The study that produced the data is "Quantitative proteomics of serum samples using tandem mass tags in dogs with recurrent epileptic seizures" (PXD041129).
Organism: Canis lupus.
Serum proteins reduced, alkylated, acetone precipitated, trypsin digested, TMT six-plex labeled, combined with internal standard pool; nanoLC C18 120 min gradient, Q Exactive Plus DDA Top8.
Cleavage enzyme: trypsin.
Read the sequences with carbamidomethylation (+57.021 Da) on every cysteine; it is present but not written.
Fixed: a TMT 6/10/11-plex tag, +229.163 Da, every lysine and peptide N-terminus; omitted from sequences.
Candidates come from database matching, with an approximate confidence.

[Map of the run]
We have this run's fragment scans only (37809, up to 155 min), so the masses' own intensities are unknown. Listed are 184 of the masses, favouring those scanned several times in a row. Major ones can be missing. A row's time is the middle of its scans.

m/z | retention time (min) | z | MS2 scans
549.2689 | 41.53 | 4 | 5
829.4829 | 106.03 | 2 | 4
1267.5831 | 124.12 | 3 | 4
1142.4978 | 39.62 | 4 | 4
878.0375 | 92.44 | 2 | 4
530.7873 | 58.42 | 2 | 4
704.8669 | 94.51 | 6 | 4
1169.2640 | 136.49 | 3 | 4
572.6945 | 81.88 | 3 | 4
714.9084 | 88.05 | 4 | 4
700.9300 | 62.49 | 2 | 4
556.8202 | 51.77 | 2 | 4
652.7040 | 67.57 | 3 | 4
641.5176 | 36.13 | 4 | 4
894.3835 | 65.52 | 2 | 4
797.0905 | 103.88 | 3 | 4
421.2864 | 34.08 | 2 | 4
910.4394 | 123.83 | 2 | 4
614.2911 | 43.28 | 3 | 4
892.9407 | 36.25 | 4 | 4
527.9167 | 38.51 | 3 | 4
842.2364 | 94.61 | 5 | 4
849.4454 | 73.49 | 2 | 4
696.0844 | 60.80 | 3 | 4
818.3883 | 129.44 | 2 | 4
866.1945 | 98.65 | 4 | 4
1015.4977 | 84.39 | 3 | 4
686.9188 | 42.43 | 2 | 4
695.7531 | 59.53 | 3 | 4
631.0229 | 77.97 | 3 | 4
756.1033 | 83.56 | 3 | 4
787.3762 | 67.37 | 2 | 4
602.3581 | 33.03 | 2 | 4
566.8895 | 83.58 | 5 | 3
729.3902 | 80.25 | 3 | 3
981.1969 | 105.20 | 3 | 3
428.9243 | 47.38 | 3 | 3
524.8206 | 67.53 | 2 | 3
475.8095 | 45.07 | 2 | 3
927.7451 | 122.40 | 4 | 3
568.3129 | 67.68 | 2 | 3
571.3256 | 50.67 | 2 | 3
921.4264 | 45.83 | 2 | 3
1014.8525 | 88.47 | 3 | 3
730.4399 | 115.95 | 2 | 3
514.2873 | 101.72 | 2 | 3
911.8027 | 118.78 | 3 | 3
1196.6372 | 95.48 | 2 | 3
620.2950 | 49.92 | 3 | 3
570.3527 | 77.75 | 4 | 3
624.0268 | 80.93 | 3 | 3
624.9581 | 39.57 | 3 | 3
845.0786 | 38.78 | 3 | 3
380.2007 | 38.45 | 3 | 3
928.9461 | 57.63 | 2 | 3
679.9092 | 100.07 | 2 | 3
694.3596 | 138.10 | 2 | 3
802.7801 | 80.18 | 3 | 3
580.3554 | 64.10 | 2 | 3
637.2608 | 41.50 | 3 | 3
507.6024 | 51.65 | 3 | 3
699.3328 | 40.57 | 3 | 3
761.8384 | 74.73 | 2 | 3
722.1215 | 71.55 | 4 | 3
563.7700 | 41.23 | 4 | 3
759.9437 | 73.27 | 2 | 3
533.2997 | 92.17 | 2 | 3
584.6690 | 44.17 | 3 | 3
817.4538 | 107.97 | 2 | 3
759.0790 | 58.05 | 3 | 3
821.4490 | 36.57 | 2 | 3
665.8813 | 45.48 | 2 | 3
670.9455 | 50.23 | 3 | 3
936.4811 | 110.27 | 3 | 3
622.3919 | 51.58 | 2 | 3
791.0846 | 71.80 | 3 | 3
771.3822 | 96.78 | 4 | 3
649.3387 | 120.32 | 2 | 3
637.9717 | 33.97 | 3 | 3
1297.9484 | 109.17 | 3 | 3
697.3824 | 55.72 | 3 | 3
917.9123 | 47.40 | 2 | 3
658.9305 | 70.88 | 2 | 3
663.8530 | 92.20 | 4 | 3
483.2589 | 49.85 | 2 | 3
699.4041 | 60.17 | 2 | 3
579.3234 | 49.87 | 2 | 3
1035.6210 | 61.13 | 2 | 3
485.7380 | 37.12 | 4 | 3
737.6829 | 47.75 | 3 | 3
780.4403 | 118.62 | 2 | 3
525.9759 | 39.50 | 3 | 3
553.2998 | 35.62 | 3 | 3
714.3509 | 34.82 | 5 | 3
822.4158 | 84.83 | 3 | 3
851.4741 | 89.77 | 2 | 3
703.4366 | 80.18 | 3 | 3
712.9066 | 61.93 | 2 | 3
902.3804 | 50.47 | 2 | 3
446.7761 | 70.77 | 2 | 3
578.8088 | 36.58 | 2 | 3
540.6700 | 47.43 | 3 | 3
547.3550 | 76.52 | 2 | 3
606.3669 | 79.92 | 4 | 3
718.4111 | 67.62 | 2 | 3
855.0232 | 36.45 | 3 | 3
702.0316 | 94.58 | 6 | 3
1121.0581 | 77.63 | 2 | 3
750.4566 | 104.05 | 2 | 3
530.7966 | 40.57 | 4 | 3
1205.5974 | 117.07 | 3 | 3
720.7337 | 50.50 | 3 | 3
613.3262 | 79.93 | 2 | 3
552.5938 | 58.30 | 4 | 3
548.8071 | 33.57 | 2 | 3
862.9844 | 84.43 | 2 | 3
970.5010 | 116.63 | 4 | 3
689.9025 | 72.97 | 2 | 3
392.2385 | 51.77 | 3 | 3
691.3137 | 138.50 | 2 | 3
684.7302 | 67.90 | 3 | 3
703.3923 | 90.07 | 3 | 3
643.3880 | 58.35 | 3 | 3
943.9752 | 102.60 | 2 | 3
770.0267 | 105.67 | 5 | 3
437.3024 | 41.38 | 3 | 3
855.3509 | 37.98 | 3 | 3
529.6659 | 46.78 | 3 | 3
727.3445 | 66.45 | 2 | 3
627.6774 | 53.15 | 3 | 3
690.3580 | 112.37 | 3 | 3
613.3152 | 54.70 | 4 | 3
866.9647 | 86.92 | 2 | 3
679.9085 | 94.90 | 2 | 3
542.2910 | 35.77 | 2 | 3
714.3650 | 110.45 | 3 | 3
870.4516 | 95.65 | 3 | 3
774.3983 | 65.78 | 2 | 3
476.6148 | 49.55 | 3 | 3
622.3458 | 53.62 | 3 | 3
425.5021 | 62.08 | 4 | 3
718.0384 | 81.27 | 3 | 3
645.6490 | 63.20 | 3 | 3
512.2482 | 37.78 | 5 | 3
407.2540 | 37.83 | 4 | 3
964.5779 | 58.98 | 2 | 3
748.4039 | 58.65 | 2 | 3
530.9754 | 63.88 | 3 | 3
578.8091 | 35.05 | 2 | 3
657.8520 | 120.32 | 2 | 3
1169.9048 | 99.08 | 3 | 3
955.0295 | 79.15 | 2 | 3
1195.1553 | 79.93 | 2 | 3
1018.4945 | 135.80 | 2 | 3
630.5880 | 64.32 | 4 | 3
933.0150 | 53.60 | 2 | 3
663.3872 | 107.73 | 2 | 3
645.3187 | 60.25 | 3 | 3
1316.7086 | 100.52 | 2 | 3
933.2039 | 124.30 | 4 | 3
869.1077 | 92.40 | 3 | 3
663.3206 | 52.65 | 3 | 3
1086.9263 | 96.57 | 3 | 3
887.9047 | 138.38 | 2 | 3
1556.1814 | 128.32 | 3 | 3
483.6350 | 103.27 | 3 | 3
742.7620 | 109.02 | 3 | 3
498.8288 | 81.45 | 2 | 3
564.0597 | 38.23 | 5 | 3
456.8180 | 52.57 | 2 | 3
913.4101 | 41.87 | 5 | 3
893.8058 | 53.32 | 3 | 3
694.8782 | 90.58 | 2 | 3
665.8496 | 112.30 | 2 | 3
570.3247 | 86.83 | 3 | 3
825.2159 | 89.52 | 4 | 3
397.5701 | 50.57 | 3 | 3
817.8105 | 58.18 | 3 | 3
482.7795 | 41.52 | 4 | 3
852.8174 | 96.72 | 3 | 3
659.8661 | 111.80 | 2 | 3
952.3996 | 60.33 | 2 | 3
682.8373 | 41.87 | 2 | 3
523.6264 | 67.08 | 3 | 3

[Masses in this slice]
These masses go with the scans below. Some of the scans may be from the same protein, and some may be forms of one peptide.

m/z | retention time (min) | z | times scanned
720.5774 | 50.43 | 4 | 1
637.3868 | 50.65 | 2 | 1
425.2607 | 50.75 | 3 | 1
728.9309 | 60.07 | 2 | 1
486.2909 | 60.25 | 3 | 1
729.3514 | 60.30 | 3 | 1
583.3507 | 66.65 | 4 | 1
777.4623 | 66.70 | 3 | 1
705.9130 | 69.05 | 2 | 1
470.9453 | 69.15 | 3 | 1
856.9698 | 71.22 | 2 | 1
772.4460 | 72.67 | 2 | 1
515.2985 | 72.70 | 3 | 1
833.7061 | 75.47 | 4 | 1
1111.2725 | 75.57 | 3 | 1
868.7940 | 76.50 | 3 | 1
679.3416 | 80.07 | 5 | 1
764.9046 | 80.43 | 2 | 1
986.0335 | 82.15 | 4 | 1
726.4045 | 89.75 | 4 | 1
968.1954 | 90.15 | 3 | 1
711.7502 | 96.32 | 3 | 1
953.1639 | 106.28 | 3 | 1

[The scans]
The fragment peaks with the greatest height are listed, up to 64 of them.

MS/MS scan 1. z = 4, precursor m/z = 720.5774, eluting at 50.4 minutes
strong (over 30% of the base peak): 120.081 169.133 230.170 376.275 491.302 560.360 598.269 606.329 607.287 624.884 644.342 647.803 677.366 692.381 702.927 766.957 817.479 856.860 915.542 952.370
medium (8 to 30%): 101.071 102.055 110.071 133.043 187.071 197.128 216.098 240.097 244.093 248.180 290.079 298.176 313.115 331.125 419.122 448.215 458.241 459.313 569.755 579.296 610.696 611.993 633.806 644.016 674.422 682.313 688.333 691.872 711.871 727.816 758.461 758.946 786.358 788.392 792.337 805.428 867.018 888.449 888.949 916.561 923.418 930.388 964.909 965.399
Putative peptide: ACHGMHSQGVCEEFSQQADDK
How sure: 0.99
Alternative assignments: none in contention
From: Pregnancy zone protein-like (LOC611458, A0A8C0NZB9)
Ions assigned:
- 230.170: whole tag
- 120.081: immonium F
- 376.275: y1
- 677.366: y4
- 606.329: y3
- 856.860: b13²⁺
- 647.803: b10²⁺
- 491.302: y2
- 598.269: b9²⁺
- 101.071: immonium Q
- 792.337: b12²⁺
- 102.055: immonium E
- 110.071: immonium H
- 727.816: b11²⁺
- 805.428: y5
- 569.755: b8²⁺
- 788.392: y5-NH3
- 786.358: b5
- 133.043: immonium C(cam)
- 923.418: b6
- 419.122: internal-CEE
- 965.399: b15-NH3²⁺
- 930.388: b14²⁺
- 964.909: b15-H2O²⁺
- 458.241: y6-H2O²⁺

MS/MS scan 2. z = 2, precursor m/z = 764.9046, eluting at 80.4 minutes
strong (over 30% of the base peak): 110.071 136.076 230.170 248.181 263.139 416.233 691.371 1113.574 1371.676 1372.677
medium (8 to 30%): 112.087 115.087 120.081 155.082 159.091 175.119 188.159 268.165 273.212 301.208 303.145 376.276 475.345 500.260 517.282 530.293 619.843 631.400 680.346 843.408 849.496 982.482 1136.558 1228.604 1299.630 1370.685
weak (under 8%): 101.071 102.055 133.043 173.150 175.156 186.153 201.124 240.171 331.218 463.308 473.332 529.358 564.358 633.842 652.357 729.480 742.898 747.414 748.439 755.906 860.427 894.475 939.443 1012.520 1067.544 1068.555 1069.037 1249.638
Putative peptide: ADTYYRPGLPF
How sure: 0.99
Alternative assignments: none in contention
From: Pregnancy zone protein-like (LOC611458, A0A8C0NZB9)
Ions assigned:
- 230.170: whole tag
- 263.139: y2
- 136.076: immonium Y
- 416.233: b2
- 1113.574: y9
- 982.482: b6-NH3
- 680.346: b4
- 120.081: immonium F
- 301.208: b1
- 112.087: immonium R-NH3
- 1136.558: b8-NH3
- 155.082: internal-PG
- 517.282: b3
- 273.212: a1
- 500.260: b6²⁺
- 843.408: b5
- 1228.604: y10
- 268.165: internal-PGL
- 530.293: y5
- 1249.638: b9-NH3
- 1012.520: y8
- 633.842: b9²⁺
- 755.906: precursor-H2O²⁺

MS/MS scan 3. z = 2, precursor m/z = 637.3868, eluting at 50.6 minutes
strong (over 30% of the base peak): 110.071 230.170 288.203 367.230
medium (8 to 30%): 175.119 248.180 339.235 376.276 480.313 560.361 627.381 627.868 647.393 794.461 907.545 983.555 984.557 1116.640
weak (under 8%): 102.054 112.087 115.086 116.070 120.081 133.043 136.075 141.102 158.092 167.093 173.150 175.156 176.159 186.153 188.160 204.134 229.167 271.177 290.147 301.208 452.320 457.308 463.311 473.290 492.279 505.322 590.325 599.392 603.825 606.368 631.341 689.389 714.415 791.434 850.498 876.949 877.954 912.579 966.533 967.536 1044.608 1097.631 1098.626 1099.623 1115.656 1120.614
Putative peptide: HIFSPSK
How sure: 0.99
Alternative assignments: none in contention
From: Pregnancy zone protein-like (LOC611458, A0A8C0NZB9)
Ions assigned:
- 230.170: whole tag
- 110.071: immonium H
- 367.230: b1
- 560.361: y3
- 794.461: y5
- 480.313: b2
- 376.276: y1
- 647.393: y4
- 907.545: y6
- 339.235: a1
- 627.381: b3
- 714.415: b4
- 463.311: y2
- 452.320: a2
- 120.081: immonium F
- 599.392: a3

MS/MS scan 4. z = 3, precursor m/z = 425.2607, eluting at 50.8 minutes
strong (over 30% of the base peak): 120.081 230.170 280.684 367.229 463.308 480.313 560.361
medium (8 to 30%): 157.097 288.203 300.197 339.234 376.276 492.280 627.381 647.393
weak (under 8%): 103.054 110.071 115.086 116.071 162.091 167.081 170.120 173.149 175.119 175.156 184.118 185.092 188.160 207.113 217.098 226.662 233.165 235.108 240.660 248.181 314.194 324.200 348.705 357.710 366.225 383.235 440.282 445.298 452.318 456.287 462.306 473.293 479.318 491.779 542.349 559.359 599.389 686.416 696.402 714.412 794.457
Same neutral mass as scan 3, in a different charge state and at about the same time. The peaks in common include scan 3's b2, b3, b4, y1, y2, y3, y4 and y5.
Putative peptide: HIFSPSK
How sure: 0.99
Alternative assignments: none in contention
From: Pregnancy zone protein-like (LOC611458, A0A8C0NZB9)
Ions assigned:
- 367.229: b1
- 120.081: immonium F
- 463.308: y2
- 480.313: b2
- 560.361: y3
- 230.170: whole tag
- 280.684: y3²⁺
- 376.276: y1
- 647.393: y4
- 339.234: a1
- 157.097: internal-SP-CO
- 627.381: b3
- 184.118: b1²⁺
- 452.318: a2
- 185.092: internal-SP
- 348.705: b4-H2O²⁺
- 714.412: b4
- 240.660: b2²⁺
- 235.108: internal-FS
- 357.710: b4²⁺
- 696.402: b4-H2O
- 207.113: internal-FS-CO
- 445.298: y2-H2O
- 599.389: a3
- 314.194: b3²⁺
- 462.306: b2-H2O
- 324.200: y4²⁺
- 686.416: a4
- 542.349: y3-H2O
- 110.071: immonium H
- 167.081: internal-SP-H2O
- 794.457: y5
- 217.098: internal-FS-H2O

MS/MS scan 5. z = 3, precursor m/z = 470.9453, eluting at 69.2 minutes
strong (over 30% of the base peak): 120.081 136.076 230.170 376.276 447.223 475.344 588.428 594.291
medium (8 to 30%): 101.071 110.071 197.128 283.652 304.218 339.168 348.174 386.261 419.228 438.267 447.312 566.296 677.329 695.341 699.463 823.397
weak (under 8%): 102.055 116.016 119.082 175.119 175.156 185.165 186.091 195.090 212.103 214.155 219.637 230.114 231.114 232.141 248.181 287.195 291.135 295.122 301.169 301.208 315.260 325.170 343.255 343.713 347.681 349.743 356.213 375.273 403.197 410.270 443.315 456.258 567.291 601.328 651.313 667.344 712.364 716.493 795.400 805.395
Putative peptide: GCFTQLVK
How sure: 0.99
Alternative assignments: none in contention
From: Pregnancy zone protein-like (LOC611458, A0A8C0NZB9)
Ions assigned:
- 120.081: immonium F
- 376.276: y1
- 475.344: y2
- 447.223: b2
- 230.170: whole tag
- 594.291: b3
- 588.428: y3
- 823.397: b5
- 101.071: immonium Q
- 677.329: b4-H2O
- 419.228: a2
- 566.296: a3
- 695.341: b4
- 699.463: y4-NH3
- 287.195: b1
- 795.400: a5
- 667.344: a4
- 716.493: y4
- 212.103: internal-TQ-H2O
- 230.114: internal-TQ
- 805.395: b5-H2O

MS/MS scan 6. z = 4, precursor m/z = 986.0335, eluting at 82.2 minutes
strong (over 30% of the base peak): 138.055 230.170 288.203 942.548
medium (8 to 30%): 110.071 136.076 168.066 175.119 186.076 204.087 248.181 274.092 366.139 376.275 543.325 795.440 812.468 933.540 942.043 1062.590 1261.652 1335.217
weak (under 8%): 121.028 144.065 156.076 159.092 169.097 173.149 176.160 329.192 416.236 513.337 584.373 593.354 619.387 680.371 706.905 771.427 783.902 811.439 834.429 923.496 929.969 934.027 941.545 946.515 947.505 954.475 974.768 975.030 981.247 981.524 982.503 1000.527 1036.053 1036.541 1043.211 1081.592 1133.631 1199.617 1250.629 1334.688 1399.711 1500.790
Putative peptide: ADTYYRPGLPFYGQVLLVDEKDQPMAHK at M+2
How sure: 0.90
Alternative assignments: none in contention
From: Pregnancy zone protein-like (LOC611458, A0A8C0NZB9)
Ions assigned:
- 230.170: whole tag
- 376.275: y1
- 110.071: immonium H
- 812.468: y5
- 795.440: y5-NH3
- 136.076: immonium Y
- 771.427: y9²⁺
- 513.337: y2
- 416.236: b2
- 1000.527: b22³⁺
- 929.969: b14²⁺
- 923.496: y6-NH3
- 1036.053: b16²⁺
- 1199.617: b19²⁺
- 706.905: y8²⁺
- 1043.211: b23³⁺
- 584.373: y3
- 982.503: b6-NH3
- 1133.631: y16²⁺

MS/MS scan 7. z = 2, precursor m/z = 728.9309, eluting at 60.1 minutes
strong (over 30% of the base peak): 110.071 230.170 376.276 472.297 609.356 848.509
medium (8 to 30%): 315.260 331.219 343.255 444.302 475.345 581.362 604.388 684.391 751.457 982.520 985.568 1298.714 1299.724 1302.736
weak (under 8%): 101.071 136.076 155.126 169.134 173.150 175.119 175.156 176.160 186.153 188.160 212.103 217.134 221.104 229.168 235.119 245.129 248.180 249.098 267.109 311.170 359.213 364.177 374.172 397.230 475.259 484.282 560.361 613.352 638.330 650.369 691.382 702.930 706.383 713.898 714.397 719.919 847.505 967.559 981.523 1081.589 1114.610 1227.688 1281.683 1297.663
Putative peptide: IEHPFEVK
How sure: 0.99
Alternative assignments: none in contention
From: Pregnancy zone protein-like (LOC611458, A0A8C0NZB9)
Ions assigned:
- 230.170: whole tag
- 848.509: y5
- 472.297: b2
- 609.356: b3
- 110.071: immonium H
- 376.276: y1
- 343.255: b1
- 315.260: a1
- 581.362: a3
- 475.345: y2
- 604.388: y3
- 444.302: a2
- 982.520: b6
- 751.457: y4
- 985.568: y6
- 374.172: internal-PFE
- 1114.610: y7
- 267.109: internal-EH
- 1081.589: b7
- 967.559: y6-H2O
- 235.119: internal-HP
- 249.098: internal-EH-H2O
- 245.129: internal-PF
- 484.282: y6-H2O²⁺
- 217.134: internal-PF-CO

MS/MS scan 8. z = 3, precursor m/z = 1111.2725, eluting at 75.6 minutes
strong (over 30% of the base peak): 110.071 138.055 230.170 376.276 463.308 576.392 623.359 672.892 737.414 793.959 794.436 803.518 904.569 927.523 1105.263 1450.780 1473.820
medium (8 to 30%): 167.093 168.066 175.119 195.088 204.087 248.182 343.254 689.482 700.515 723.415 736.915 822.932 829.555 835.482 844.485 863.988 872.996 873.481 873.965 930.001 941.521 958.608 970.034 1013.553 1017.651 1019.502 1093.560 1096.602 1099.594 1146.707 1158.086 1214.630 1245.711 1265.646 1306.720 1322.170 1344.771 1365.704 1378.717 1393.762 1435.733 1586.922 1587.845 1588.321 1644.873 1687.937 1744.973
Putative peptide: IKEEGTEVELTGHGSCEITNILSK
How sure: 0.99
Alternative assignments: none in contention
From: Pregnancy zone protein-like (LOC611458, A0A8C0NZB9)
Ions assigned:
- 110.071: immonium H
- 230.170: whole tag
- 737.414: b9²⁺
- 463.308: y2
- 576.392: y3
- 904.569: y6
- 1450.780: y11
- 376.276: y1
- 623.359: b7²⁺
- 1473.820: b9
- 1105.263: precursor-H2O³⁺
- 803.518: y5
- 672.892: b8²⁺
- 793.959: b10²⁺
- 941.521: b13²⁺
- 1587.845: y12
- 689.482: y4
- 1744.973: b12
- 195.088: internal-GH
- 1245.711: b7
- 1017.651: y7
- 1158.086: b17²⁺
- 844.485: b11²⁺
- 872.996: b12²⁺
- 1306.720: y9
- 970.034: b14²⁺
- 1393.762: y10
- 1322.170: b20²⁺
- 167.093: internal-GH-CO
- 1586.922: b10
- 1644.873: y13
- 1344.771: b8
- 958.608: b4
- 343.254: b1
- 1146.707: y8
- 1214.630: b18²⁺
- 700.515: b2
- 822.932: y13²⁺
- 835.482: b11-H2O²⁺
- 863.988: b12-H2O²⁺
- 1687.937: b11
- 829.555: b3
- 1013.553: b15²⁺
- 1378.717: b21²⁺
- 1093.560: b16²⁺
- 930.001: y15²⁺

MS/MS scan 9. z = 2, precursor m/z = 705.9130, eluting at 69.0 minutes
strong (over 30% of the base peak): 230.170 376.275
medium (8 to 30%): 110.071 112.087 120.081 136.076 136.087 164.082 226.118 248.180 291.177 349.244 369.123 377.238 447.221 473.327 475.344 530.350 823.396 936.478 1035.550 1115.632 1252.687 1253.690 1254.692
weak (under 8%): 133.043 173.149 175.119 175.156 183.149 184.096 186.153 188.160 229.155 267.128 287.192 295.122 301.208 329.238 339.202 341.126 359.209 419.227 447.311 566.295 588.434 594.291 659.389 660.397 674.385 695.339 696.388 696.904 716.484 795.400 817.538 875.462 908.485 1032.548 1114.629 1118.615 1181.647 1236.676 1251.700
The same neutral mass as scan 5, in a different charge state and at about the same time. The peaks in common include scan 5's b2, b3, b4, b5, y1, y2, y3 and y4.
Putative peptide: GCFTQLVK
How sure: 0.99
Alternative assignments: none in contention
From: Pregnancy zone protein-like (LOC611458, A0A8C0NZB9)
Ions assigned:
- 230.170: whole tag
- 376.275: y1
- 120.081: immonium F
- 823.396: b5
- 936.478: b6
- 475.344: y2
- 447.221: b2
- 1035.550: b7
- 287.192: b1
- 594.291: b3
- 588.434: y3
- 695.339: b4
- 566.295: a3
- 419.227: a2
- 817.538: y5
- 795.400: a5
- 696.904: precursor-H2O²⁺
- 133.043: immonium C(cam)
- 908.485: a6
- 716.484: y4

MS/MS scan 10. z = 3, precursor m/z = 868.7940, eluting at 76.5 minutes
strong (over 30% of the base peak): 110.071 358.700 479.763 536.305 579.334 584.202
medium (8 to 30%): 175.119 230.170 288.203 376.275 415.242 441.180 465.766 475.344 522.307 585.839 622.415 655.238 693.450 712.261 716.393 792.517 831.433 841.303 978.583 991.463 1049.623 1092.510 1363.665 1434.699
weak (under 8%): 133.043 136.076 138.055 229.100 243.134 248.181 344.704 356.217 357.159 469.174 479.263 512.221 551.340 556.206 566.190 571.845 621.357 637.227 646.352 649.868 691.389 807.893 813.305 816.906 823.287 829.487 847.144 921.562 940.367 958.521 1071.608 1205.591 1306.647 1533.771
Putative peptide: SYVHLELVAGTITCGQTQEIR
How sure: 0.99
Alternative assignments: none in contention
From: Pregnancy zone protein-like (LOC611458, A0A8C0NZB9)
Ions assigned:
- 479.763: b6²⁺
- 358.700: b4²⁺
- 536.305: b7²⁺
- 110.071: immonium H
- 579.334: b3
- 415.242: b5²⁺
- 1092.510: y9
- 1363.665: y12
- 1434.699: y13
- 716.393: b4
- 230.170: whole tag
- 585.839: b8²⁺
- 175.119: y1
- 991.463: y8
- 288.203: y2
- 831.433: y7
- 621.357: b9²⁺
- 691.389: b11-H2O²⁺
- 1205.591: y10
- 958.521: b6
- 136.076: immonium Y
- 1533.771: y14
- 479.263: internal-VHLE
- 243.134: internal-LE
- 1306.647: y11
- 646.352: y5
- 649.868: b10²⁺
- 1071.608: b7
- 551.340: a3
- 133.043: immonium C(cam)
- 356.217: internal-LEL

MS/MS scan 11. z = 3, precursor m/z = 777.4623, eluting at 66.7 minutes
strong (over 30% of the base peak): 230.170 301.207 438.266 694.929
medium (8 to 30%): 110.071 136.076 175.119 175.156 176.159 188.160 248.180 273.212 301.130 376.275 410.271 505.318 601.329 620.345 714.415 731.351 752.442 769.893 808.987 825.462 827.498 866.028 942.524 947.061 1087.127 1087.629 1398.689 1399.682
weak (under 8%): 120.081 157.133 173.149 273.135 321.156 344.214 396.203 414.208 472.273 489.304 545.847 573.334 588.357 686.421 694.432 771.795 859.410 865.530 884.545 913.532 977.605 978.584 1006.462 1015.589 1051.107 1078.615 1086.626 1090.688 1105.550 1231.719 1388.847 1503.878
Putative peptide: AHYILN(deam)GQILKDEK
How sure: 0.99
Alternative assignments: none in contention
From: Pregnancy zone protein-like (LOC611458, A0A8C0NZB9)
Ions assigned:
- 230.170: whole tag
- 694.929: y8²⁺
- 301.207: b1
- 438.266: b2
- 601.329: b3
- 505.318: y2
- 942.524: b6
- 376.275: y1
- 110.071: immonium H
- 714.415: b4
- 752.442: y9²⁺
- 136.076: immonium Y
- 273.212: a1
- 808.987: y10²⁺
- 827.498: b5
- 620.345: y3
- 301.130: internal-HY
- 866.028: y11²⁺+i
- 410.271: a2
- 947.061: y12²⁺
- 573.334: a3
- 1015.589: y13²⁺
- 865.530: y11²⁺
- 977.605: y4
- 545.847: y5²⁺
- 1503.878: y9
- 1090.688: y5
- 913.532: b12²⁺
- 273.135: internal-HY-CO
- 489.304: y4²⁺
- 686.421: y8-NH3²⁺
- 1388.847: y8

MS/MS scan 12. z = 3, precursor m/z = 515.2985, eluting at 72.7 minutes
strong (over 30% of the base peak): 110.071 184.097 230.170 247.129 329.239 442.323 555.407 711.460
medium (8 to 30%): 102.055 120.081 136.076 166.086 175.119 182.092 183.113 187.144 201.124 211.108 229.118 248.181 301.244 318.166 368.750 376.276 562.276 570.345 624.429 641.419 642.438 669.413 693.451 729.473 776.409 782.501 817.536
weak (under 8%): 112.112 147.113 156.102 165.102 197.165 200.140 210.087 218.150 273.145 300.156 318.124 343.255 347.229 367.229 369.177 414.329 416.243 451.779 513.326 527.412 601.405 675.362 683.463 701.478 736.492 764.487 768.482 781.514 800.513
Putative peptide: PVSGVVTINICR
How sure: 0.90
Alternative assignments: none in contention
From: Pregnancy zone protein-like (LOC611458, A0A8C0NZB9)
Ions assigned:
- 230.170: whole tag
- 570.345: b4
- 669.413: b5
- 562.276: y4
- 175.119: y1
- 776.409: y6
- 641.419: a5
- 675.362: y5
- 768.482: b6
- 318.124: y2-NH3
- 513.326: b3

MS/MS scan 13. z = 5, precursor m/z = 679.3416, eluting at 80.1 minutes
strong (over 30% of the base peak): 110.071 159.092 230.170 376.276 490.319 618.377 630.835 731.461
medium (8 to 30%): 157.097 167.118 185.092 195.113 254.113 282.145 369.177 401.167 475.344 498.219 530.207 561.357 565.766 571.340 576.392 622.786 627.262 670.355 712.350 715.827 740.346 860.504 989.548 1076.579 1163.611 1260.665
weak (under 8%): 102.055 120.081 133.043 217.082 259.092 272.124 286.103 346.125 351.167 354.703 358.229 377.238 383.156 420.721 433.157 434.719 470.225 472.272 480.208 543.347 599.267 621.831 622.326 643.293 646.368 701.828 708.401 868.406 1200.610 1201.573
Putative peptide: QNVHCFDNWWLEELHNQAQHTVK at M+1
How sure: 0.95
Alternative assignments: none in contention
From: Pregnancy zone protein-like (LOC611458, A0A8C0NZB9)
Ions assigned:
- 110.071: immonium H
- 159.092: immonium W
- 230.170: whole tag
- 376.276: y1
- 622.786: b8²⁺
- 475.344: y2
- 576.392: y3
- 715.827: b9²⁺
- 571.340: b3
- 565.766: b7²⁺
- 434.719: b5²⁺
- 472.272: b2
- 120.081: immonium F
- 102.055: immonium E
- 354.703: b4²⁺
- 708.401: b4
- 543.347: a3
- 133.043: immonium C(cam)
- 358.229: b1

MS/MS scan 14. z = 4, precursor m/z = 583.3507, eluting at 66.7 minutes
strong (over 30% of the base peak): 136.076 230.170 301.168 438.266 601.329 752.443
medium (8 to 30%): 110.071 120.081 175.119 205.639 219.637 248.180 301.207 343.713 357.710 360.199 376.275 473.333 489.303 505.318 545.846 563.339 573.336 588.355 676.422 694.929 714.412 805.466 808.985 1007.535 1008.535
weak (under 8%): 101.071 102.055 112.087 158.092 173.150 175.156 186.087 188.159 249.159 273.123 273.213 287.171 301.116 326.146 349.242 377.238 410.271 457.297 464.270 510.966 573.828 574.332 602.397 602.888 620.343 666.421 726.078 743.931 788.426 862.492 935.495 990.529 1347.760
Same neutral mass as scan 11, in a different charge state and at about the same time. Shared peaks include scan 11's y1, y2, y3, y4²⁺, y5²⁺, y8²⁺, y9²⁺ and y10²⁺.
Putative peptide: AHYILN(deam)GQILKDEK
How sure: 0.98
Alternative assignments: none in contention
From: Pregnancy zone protein-like (LOC611458, A0A8C0NZB9)
Ions assigned:
- 136.076: immonium Y
- 438.266: b2
- 230.170: whole tag
- 601.329: b3
- 752.443: y9²⁺
- 301.168: b3²⁺
- 694.929: y8²⁺
- 808.985: y10²⁺
- 376.275: y1
- 545.846: y5²⁺
- 110.071: immonium H
- 301.207: b1
- 219.637: b2²⁺
- 357.710: b4²⁺
- 505.318: y2
- 714.412: b4
- 573.336: a3
- 489.303: y4²⁺
- 410.271: a2
- 620.343: y3
- 301.116: internal-N(deam)GQ
- 186.087: internal-GQ
- 102.055: immonium E
- 743.931: y9-NH3²⁺
- 101.071: immonium Q
- 158.092: internal-GQ-CO
- 666.421: y7²⁺
- 273.213: a1

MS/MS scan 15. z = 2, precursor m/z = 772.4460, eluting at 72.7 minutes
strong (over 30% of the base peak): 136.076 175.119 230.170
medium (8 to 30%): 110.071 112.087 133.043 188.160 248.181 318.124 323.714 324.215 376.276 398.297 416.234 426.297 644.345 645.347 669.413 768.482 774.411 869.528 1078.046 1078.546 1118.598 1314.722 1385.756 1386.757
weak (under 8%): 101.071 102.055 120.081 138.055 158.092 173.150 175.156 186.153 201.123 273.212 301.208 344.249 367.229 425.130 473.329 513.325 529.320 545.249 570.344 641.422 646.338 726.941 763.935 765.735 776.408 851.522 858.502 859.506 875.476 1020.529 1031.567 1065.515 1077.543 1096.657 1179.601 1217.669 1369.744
The same neutral mass as scan 12, at another charge and at about the same time. The peaks in common include that scan's b3, b4, b5, b6, y1 and y6.
Putative peptide: PVSGVVTINICR
How sure: 0.99
Alternative assignments: none in contention
From: Pregnancy zone protein-like (LOC611458, A0A8C0NZB9)
Ions assigned:
- 230.170: whole tag
- 175.119: y1
- 1118.598: y10
- 669.413: b5
- 768.482: b6
- 318.124: y2-NH3
- 398.297: a2
- 869.528: b7
- 133.043: immonium C(cam)
- 112.087: immonium R-NH3
- 570.344: b4
- 1031.567: y9
- 513.325: b3
- 1096.657: b9
- 875.476: y7
- 158.092: y1-NH3
- 1217.669: y11
- 851.522: b7-H2O
- 776.408: y6
- 545.249: y4-NH3
- 641.422: a5
- 763.935: precursor-NH3²⁺

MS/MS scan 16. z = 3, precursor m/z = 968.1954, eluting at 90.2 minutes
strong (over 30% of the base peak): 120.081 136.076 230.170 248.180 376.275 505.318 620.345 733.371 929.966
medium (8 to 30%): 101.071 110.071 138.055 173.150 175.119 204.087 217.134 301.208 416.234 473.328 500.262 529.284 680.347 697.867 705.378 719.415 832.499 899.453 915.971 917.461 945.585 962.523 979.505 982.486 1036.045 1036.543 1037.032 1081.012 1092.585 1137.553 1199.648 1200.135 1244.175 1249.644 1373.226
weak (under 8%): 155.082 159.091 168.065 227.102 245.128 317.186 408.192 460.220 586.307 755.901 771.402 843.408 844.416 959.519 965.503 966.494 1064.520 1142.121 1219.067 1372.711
Against scan 2, the neutral mass is about 1373.77 Da heavier. The peaks in common include that scan's b1, b2, b4, b5 and b6²⁺.
Putative peptide: ADTYYRPGLPFYGQVLLVDEK
How sure: 0.99
Alternative assignments: none in contention
From: Pregnancy zone protein-like (LOC611458, A0A8C0NZB9)
Ions assigned:
- 230.170: whole tag
- 505.318: y2
- 376.275: y1
- 120.081: immonium F
- 136.076: immonium Y
- 929.966: b14²⁺
- 620.345: y3
- 1036.543: b16²⁺+i
- 416.234: b2
- 719.415: y4
- 1036.045: b16²⁺
- 1199.648: b19²⁺
- 832.499: y5
- 945.585: y6
- 979.505: b15²⁺
- 962.523: precursor-NH3³⁺
- 982.486: b6-NH3
- 1092.585: b17²⁺
- 101.071: immonium Q
- 680.347: b4
- 217.134: internal-PF-CO
- 301.208: b1
- 1244.175: y19²⁺
- 1249.644: b9-NH3
- 500.262: b6²⁺
- 245.128: internal-PF
- 843.408: b5
- 408.192: internal-PFY
- 755.901: b11²⁺
- 155.082: internal-PG
- 1142.121: b18²⁺

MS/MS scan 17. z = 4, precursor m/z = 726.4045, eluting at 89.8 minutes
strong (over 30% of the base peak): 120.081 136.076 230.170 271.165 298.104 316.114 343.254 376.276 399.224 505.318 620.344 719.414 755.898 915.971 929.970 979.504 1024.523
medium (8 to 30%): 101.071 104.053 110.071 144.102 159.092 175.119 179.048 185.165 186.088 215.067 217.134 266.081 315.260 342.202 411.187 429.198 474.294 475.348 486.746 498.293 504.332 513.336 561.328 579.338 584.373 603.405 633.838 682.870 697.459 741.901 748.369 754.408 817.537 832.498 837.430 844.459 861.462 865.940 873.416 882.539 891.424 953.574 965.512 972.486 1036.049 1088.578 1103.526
The same neutral mass as scan 16, in a different charge state and at about the same time. Shared peaks include that scan's b14²⁺, b15²⁺, b16²⁺, y1, y2, y3, y4 and y5.
Putative peptide: ADTYYRPGLPFYGQVLLVDEK
How sure: 0.90
Alternative assignments: none in contention
From: Pregnancy zone protein-like (LOC611458, A0A8C0NZB9)
Ions assigned:
- 376.276: y1
- 929.970: b14²⁺
- 230.170: whole tag
- 620.344: y3
- 136.076: immonium Y
- 719.414: y4
- 505.318: y2
- 755.898: b11²⁺
- 120.081: immonium F
- 979.504: b15²⁺
- 633.838: b9²⁺
- 865.940: b13²⁺
- 832.498: y5
- 1036.049: b16²⁺
- 837.430: b12²⁺
- 101.071: immonium Q

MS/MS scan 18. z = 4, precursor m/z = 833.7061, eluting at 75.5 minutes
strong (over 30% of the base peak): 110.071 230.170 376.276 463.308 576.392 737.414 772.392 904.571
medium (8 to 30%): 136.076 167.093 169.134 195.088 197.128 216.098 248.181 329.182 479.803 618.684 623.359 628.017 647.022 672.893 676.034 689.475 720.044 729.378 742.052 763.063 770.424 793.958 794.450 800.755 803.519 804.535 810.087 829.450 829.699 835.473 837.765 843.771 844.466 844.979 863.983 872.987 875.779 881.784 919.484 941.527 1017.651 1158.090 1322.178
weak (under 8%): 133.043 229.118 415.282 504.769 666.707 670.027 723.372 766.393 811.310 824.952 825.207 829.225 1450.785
Same neutral mass as scan 8, at another charge and at about the same time. Recurring here: scan 8's y1, y2, y3, y4, y5, y6, y7 and y11.
Putative peptide: IKEEGTEVELTGHGSCEITNILSK
How sure: 0.99
Alternative assignments: none in contention
From: Pregnancy zone protein-like (LOC611458, A0A8C0NZB9)
Ions assigned:
- 576.392: y3
- 110.071: immonium H
- 463.308: y2
- 230.170: whole tag
- 772.392: b17³⁺
- 737.414: b9²⁺
- 904.571: y6
- 376.276: y1
- 803.519: y5
- 829.699: precursor-NH3⁴⁺+i
- 623.359: b7²⁺
- 810.087: b18³⁺
- 689.475: y4
- 829.450: precursor-NH3⁴⁺
- 881.784: b20³⁺
- 647.022: b14³⁺
- 676.034: b15³⁺
- 672.893: b8²⁺
- 872.987: b12²⁺
- 793.958: b10²⁺
- 863.983: b12-H2O²⁺
- 479.803: b4²⁺
- 1017.651: y7
- 843.771: b19³⁺
- 919.484: b21³⁺
- 167.093: internal-GH-CO
- 941.527: b13²⁺
- 729.378: b16³⁺
- 628.017: b13³⁺
- 195.088: internal-GH
- 216.098: internal-TN
- 1158.090: b17²⁺
- 329.182: internal-ITN
- 1322.178: b20²⁺
- 835.473: b11-H2O²⁺
- 229.118: internal-EV
- 133.043: immonium C(cam)
- 415.282: b3²⁺
- 1450.785: y11

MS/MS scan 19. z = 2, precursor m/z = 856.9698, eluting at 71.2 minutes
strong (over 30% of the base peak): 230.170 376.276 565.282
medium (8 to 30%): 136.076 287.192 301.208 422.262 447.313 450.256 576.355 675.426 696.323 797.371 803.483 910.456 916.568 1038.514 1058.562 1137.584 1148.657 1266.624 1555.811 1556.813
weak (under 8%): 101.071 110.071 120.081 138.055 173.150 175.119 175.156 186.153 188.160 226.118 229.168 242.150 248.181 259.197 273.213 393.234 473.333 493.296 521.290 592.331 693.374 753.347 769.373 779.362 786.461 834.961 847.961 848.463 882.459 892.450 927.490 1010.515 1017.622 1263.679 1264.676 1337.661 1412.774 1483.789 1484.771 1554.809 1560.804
Putative peptide: GYDMTIQVEAK
How sure: 0.99
Alternative assignments: none in contention
From: Pregnancy zone protein-like (LOC611458, A0A8C0NZB9)
Ions assigned:
- 230.170: whole tag
- 565.282: b3
- 376.276: y1
- 447.313: y2
- 797.371: b5
- 1038.514: b7
- 576.355: y3
- 803.483: y5
- 287.192: b1
- 910.456: b6
- 675.426: y4
- 696.323: b4
- 1148.657: y8
- 450.256: b2
- 1266.624: b9
- 1137.584: b8
- 916.568: y6
- 422.262: a2
- 136.076: immonium Y
- 848.463: precursor-NH3²⁺
- 1017.622: y7
- 847.961: precursor-H2O²⁺
- 882.459: a6
- 769.373: a5
- 779.362: b5-H2O
- 786.461: y5-NH3
- 1010.515: a7
- 1337.661: b10
- 259.197: a1
- 892.450: b6-H2O
- 101.071: immonium Q
- 1264.676: y9+i
- 1263.679: y9
- 242.150: internal-IQ

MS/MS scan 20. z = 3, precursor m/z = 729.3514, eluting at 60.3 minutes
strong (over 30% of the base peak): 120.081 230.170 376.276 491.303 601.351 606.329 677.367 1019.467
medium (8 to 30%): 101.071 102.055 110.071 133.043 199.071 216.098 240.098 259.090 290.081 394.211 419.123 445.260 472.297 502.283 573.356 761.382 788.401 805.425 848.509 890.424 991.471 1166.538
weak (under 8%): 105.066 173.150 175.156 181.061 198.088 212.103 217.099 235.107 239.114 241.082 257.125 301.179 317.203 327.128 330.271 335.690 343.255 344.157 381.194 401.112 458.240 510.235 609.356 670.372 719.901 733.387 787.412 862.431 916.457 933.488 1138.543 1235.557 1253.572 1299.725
Compared with scan 1, the neutral mass is about 693.25 Da lighter. Shared peaks include scan 1's y1, y2, y3, y4 and y5.
Putative peptide: SQGVCEEFSQQADDK
How sure: 0.99
Alternative assignments: none in contention
From: Pregnancy zone protein-like (LOC611458, A0A8C0NZB9)
Ions assigned:
- 120.081: immonium F
- 230.170: whole tag
- 601.351: b4
- 376.276: y1
- 1019.467: b7
- 677.367: y4
- 606.329: y3
- 491.303: y2
- 890.424: b6
- 102.055: immonium E
- 101.071: immonium Q
- 761.382: b5
- 805.425: y5
- 502.283: b3
- 216.098: internal-SQ
- 133.043: immonium C(cam)
- 290.081: internal-CE
- 573.356: a4
- 1166.538: b8
- 788.401: y5-NH3
- 419.123: internal-CEE
- 991.471: a7
- 445.260: b2
- 259.090: internal-EE
- 394.211: y5-H2O²⁺
- 916.457: y6-NH3
- 1253.572: b9
- 317.203: b1
- 235.107: internal-FS
- 862.431: a6
- 217.099: internal-FS-H2O
- 458.240: y6-H2O²⁺
- 1235.557: b9-H2O
- 241.082: internal-EE-H2O
- 787.412: y5-H2O
- 1138.543: a8
- 733.387: a5
- 257.125: internal-QQ
- 933.488: y6
- 401.112: internal-CEE-H2O
- 344.157: internal-SQQ
- 198.088: internal-SQ-H2O

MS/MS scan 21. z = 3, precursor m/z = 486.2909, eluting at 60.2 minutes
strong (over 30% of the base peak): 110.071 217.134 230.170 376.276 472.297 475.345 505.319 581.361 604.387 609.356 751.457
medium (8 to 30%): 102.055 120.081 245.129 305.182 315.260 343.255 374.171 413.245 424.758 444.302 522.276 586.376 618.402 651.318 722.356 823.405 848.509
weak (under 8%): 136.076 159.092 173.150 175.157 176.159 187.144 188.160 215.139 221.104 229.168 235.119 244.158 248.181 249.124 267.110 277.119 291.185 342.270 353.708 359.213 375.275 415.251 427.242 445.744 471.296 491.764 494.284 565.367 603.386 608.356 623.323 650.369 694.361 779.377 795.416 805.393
The same neutral mass as scan 7, at another charge and at about the same time. Shared peaks include that scan's b1, b2, b3, y1, y2, y3, y4 and y5.
Putative peptide: IEHPFEVK
How sure: 0.99
Alternative assignments: none in contention
From: Pregnancy zone protein-like (LOC611458, A0A8C0NZB9)
Ions assigned:
- 472.297: b2
- 609.356: b3
- 376.276: y1
- 110.071: immonium H
- 217.134: internal-PF-CO
- 604.387: y3
- 230.170: whole tag
- 475.345: y2
- 751.457: y4
- 581.361: a3
- 245.129: internal-PF
- 343.255: b1
- 305.182: b3²⁺
- 315.260: a1
- 120.081: immonium F
- 444.302: a2
- 374.171: internal-PFE
- 424.758: y5²⁺
- 586.376: y3-H2O
- 102.055: immonium E
- 848.509: y5
- 491.764: b6²⁺
- 277.119: internal-FE
- 427.242: b5²⁺
- 249.124: internal-FE-CO
- 353.708: b4²⁺
- 235.119: internal-HP
- 267.110: internal-EH

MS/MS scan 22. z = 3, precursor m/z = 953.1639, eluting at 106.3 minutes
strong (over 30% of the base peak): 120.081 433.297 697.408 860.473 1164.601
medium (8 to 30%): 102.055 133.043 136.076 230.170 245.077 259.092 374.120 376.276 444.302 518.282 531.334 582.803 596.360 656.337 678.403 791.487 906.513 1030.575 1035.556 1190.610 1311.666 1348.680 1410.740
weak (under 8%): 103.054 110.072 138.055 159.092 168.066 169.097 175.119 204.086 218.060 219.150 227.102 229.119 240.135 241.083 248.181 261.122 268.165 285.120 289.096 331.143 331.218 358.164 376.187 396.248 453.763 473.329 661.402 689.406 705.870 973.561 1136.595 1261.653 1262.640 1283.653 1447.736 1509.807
Putative peptide: TISFLDEEFVVSACGLYTYGK
How sure: 0.99
Alternative assignments: none in contention
From: Pregnancy zone protein-like (LOC611458, A0A8C0NZB9)
Ions assigned:
- 120.081: immonium F
- 1164.601: b8
- 433.297: y2
- 697.408: y4
- 860.473: y5
- 596.360: y3
- 906.513: b6
- 230.170: whole tag
- 791.487: b5
- 376.276: y1
- 1311.666: b9
- 102.055: immonium E
- 678.403: b4
- 136.076: immonium Y
- 1035.556: b7
- 1030.575: y7
- 245.077: internal-DE
- 1190.610: y8
- 1410.740: b10
- 444.302: b2
- 374.120: internal-DEE
- 1348.680: y10
- 531.334: b3
- 259.092: internal-EE
- 133.043: immonium C(cam)
- 973.561: y6
- 1509.807: b11
- 218.060: internal-CG
- 331.143: internal-CGL
- 331.218: b1
- 1261.653: y9
- 229.119: internal-LD
- 1447.736: y11
- 289.096: internal-ACG
- 241.083: internal-EE-H2O
- 358.164: internal-LDE
- 376.187: internal-FLD

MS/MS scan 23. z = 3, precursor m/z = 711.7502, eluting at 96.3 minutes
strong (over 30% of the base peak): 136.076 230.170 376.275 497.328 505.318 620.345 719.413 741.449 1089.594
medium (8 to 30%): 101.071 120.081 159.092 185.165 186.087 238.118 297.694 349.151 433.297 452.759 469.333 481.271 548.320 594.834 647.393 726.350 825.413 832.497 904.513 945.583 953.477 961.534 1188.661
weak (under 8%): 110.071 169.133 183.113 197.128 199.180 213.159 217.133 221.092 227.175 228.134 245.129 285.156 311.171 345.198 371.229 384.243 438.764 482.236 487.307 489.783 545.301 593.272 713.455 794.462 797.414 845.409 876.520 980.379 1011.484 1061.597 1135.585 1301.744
Compared with scan 16, this peptide measures about 769.34 Da lighter. Recurring here: scan 16's y1, y2, y3, y4, y5 and y6.
Putative peptide: PGLPFYGQVLLVDEK
How sure: 0.99
Alternative assignments: none in contention
From: Pregnancy zone protein-like (LOC611458, A0A8C0NZB9)
Ions assigned:
- 136.076: immonium Y
- 741.449: b5
- 497.328: b3
- 620.345: y3
- 719.413: y4
- 376.275: y1
- 230.170: whole tag
- 505.318: y2
- 1089.594: b8
- 832.497: y5
- 186.087: internal-GQ
- 904.513: b6
- 120.081: immonium F
- 945.583: y6
- 101.071: immonium Q
- 961.534: b7
- 1188.661: b9
- 349.151: internal-YGQ
- 469.333: a3
- 185.165: internal-VL-CO
- 199.180: internal-LL-CO
- 593.272: internal-PFYGQ
- 221.092: internal-YG
- 713.455: a5
- 213.159: internal-VL
- 384.243: b2
- 227.175: internal-LL
- 228.134: internal-QV
- 487.307: y2-H2O
- 1061.597: a8
- 245.129: internal-PF
- 1301.744: b10
- 876.520: a6
- 217.133: internal-PF-CO
- 285.156: internal-GQV

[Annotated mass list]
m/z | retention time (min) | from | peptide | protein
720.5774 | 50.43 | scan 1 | ACHGMHSQGVCEEFSQQADDK | Pregnancy zone protein-like (A0A8C0NZB9)
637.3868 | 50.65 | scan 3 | HIFSPSK | Pregnancy zone protein-like (A0A8C0NZB9)
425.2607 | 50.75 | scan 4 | HIFSPSK | Pregnancy zone protein-like (A0A8C0NZB9)
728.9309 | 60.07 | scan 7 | IEHPFEVK | Pregnancy zone protein-like (A0A8C0NZB9)
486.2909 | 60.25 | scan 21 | IEHPFEVK | Pregnancy zone protein-like (A0A8C0NZB9)
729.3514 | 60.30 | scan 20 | SQGVCEEFSQQADDK | Pregnancy zone protein-like (A0A8C0NZB9)
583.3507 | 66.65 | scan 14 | AHYILN(deam)GQILKDEK | Pregnancy zone protein-like (A0A8C0NZB9)
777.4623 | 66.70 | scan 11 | AHYILN(deam)GQILKDEK | Pregnancy zone protein-like (A0A8C0NZB9)
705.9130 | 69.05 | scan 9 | GCFTQLVK | Pregnancy zone protein-like (A0A8C0NZB9)
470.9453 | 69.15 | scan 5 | GCFTQLVK | Pregnancy zone protein-like (A0A8C0NZB9)
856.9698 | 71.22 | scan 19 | GYDMTIQVEAK | Pregnancy zone protein-like (A0A8C0NZB9)
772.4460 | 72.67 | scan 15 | PVSGVVTINICR | Pregnancy zone protein-like (A0A8C0NZB9)
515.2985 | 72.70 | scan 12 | PVSGVVTINICR | Pregnancy zone protein-like (A0A8C0NZB9)
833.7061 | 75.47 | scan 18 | IKEEGTEVELTGHGSCEITNILSK | Pregnancy zone protein-like (A0A8C0NZB9)
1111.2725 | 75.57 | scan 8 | IKEEGTEVELTGHGSCEITNILSK | Pregnancy zone protein-like (A0A8C0NZB9)
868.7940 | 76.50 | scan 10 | SYVHLELVAGTITCGQTQEIR | Pregnancy zone protein-like (A0A8C0NZB9)
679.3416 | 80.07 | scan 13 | QNVHCFDNWWLEELHNQAQHTVK at M+1 | Pregnancy zone protein-like (A0A8C0NZB9)
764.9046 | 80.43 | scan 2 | ADTYYRPGLPF | Pregnancy zone protein-like (A0A8C0NZB9)
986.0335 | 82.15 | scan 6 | ADTYYRPGLPFYGQVLLVDEKDQPMAHK at M+2 | Pregnancy zone protein-like (A0A8C0NZB9)
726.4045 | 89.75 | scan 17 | ADTYYRPGLPFYGQVLLVDEK | Pregnancy zone protein-like (A0A8C0NZB9)
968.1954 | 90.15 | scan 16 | ADTYYRPGLPFYGQVLLVDEK | Pregnancy zone protein-like (A0A8C0NZB9)
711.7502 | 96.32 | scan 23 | PGLPFYGQVLLVDEK | Pregnancy zone protein-like (A0A8C0NZB9)
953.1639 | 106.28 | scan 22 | TISFLDEEFVVSACGLYTYGK | Pregnancy zone protein-like (A0A8C0NZB9)

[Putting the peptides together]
- Scans 1, 2, 3, 4, 5, 6, 7, 8, 9, 10, 11, 12, 13, 14, 15, 16, 17, 18, 19, 20, 21, 22 and 23: 16 peptides of Pregnancy zone protein-like (LOC611458, A0A8C0NZB9). These scans cover residues 211-218, 234-266, 274-302, 312-346, 352-379 and 424-488 of its 1478 residues.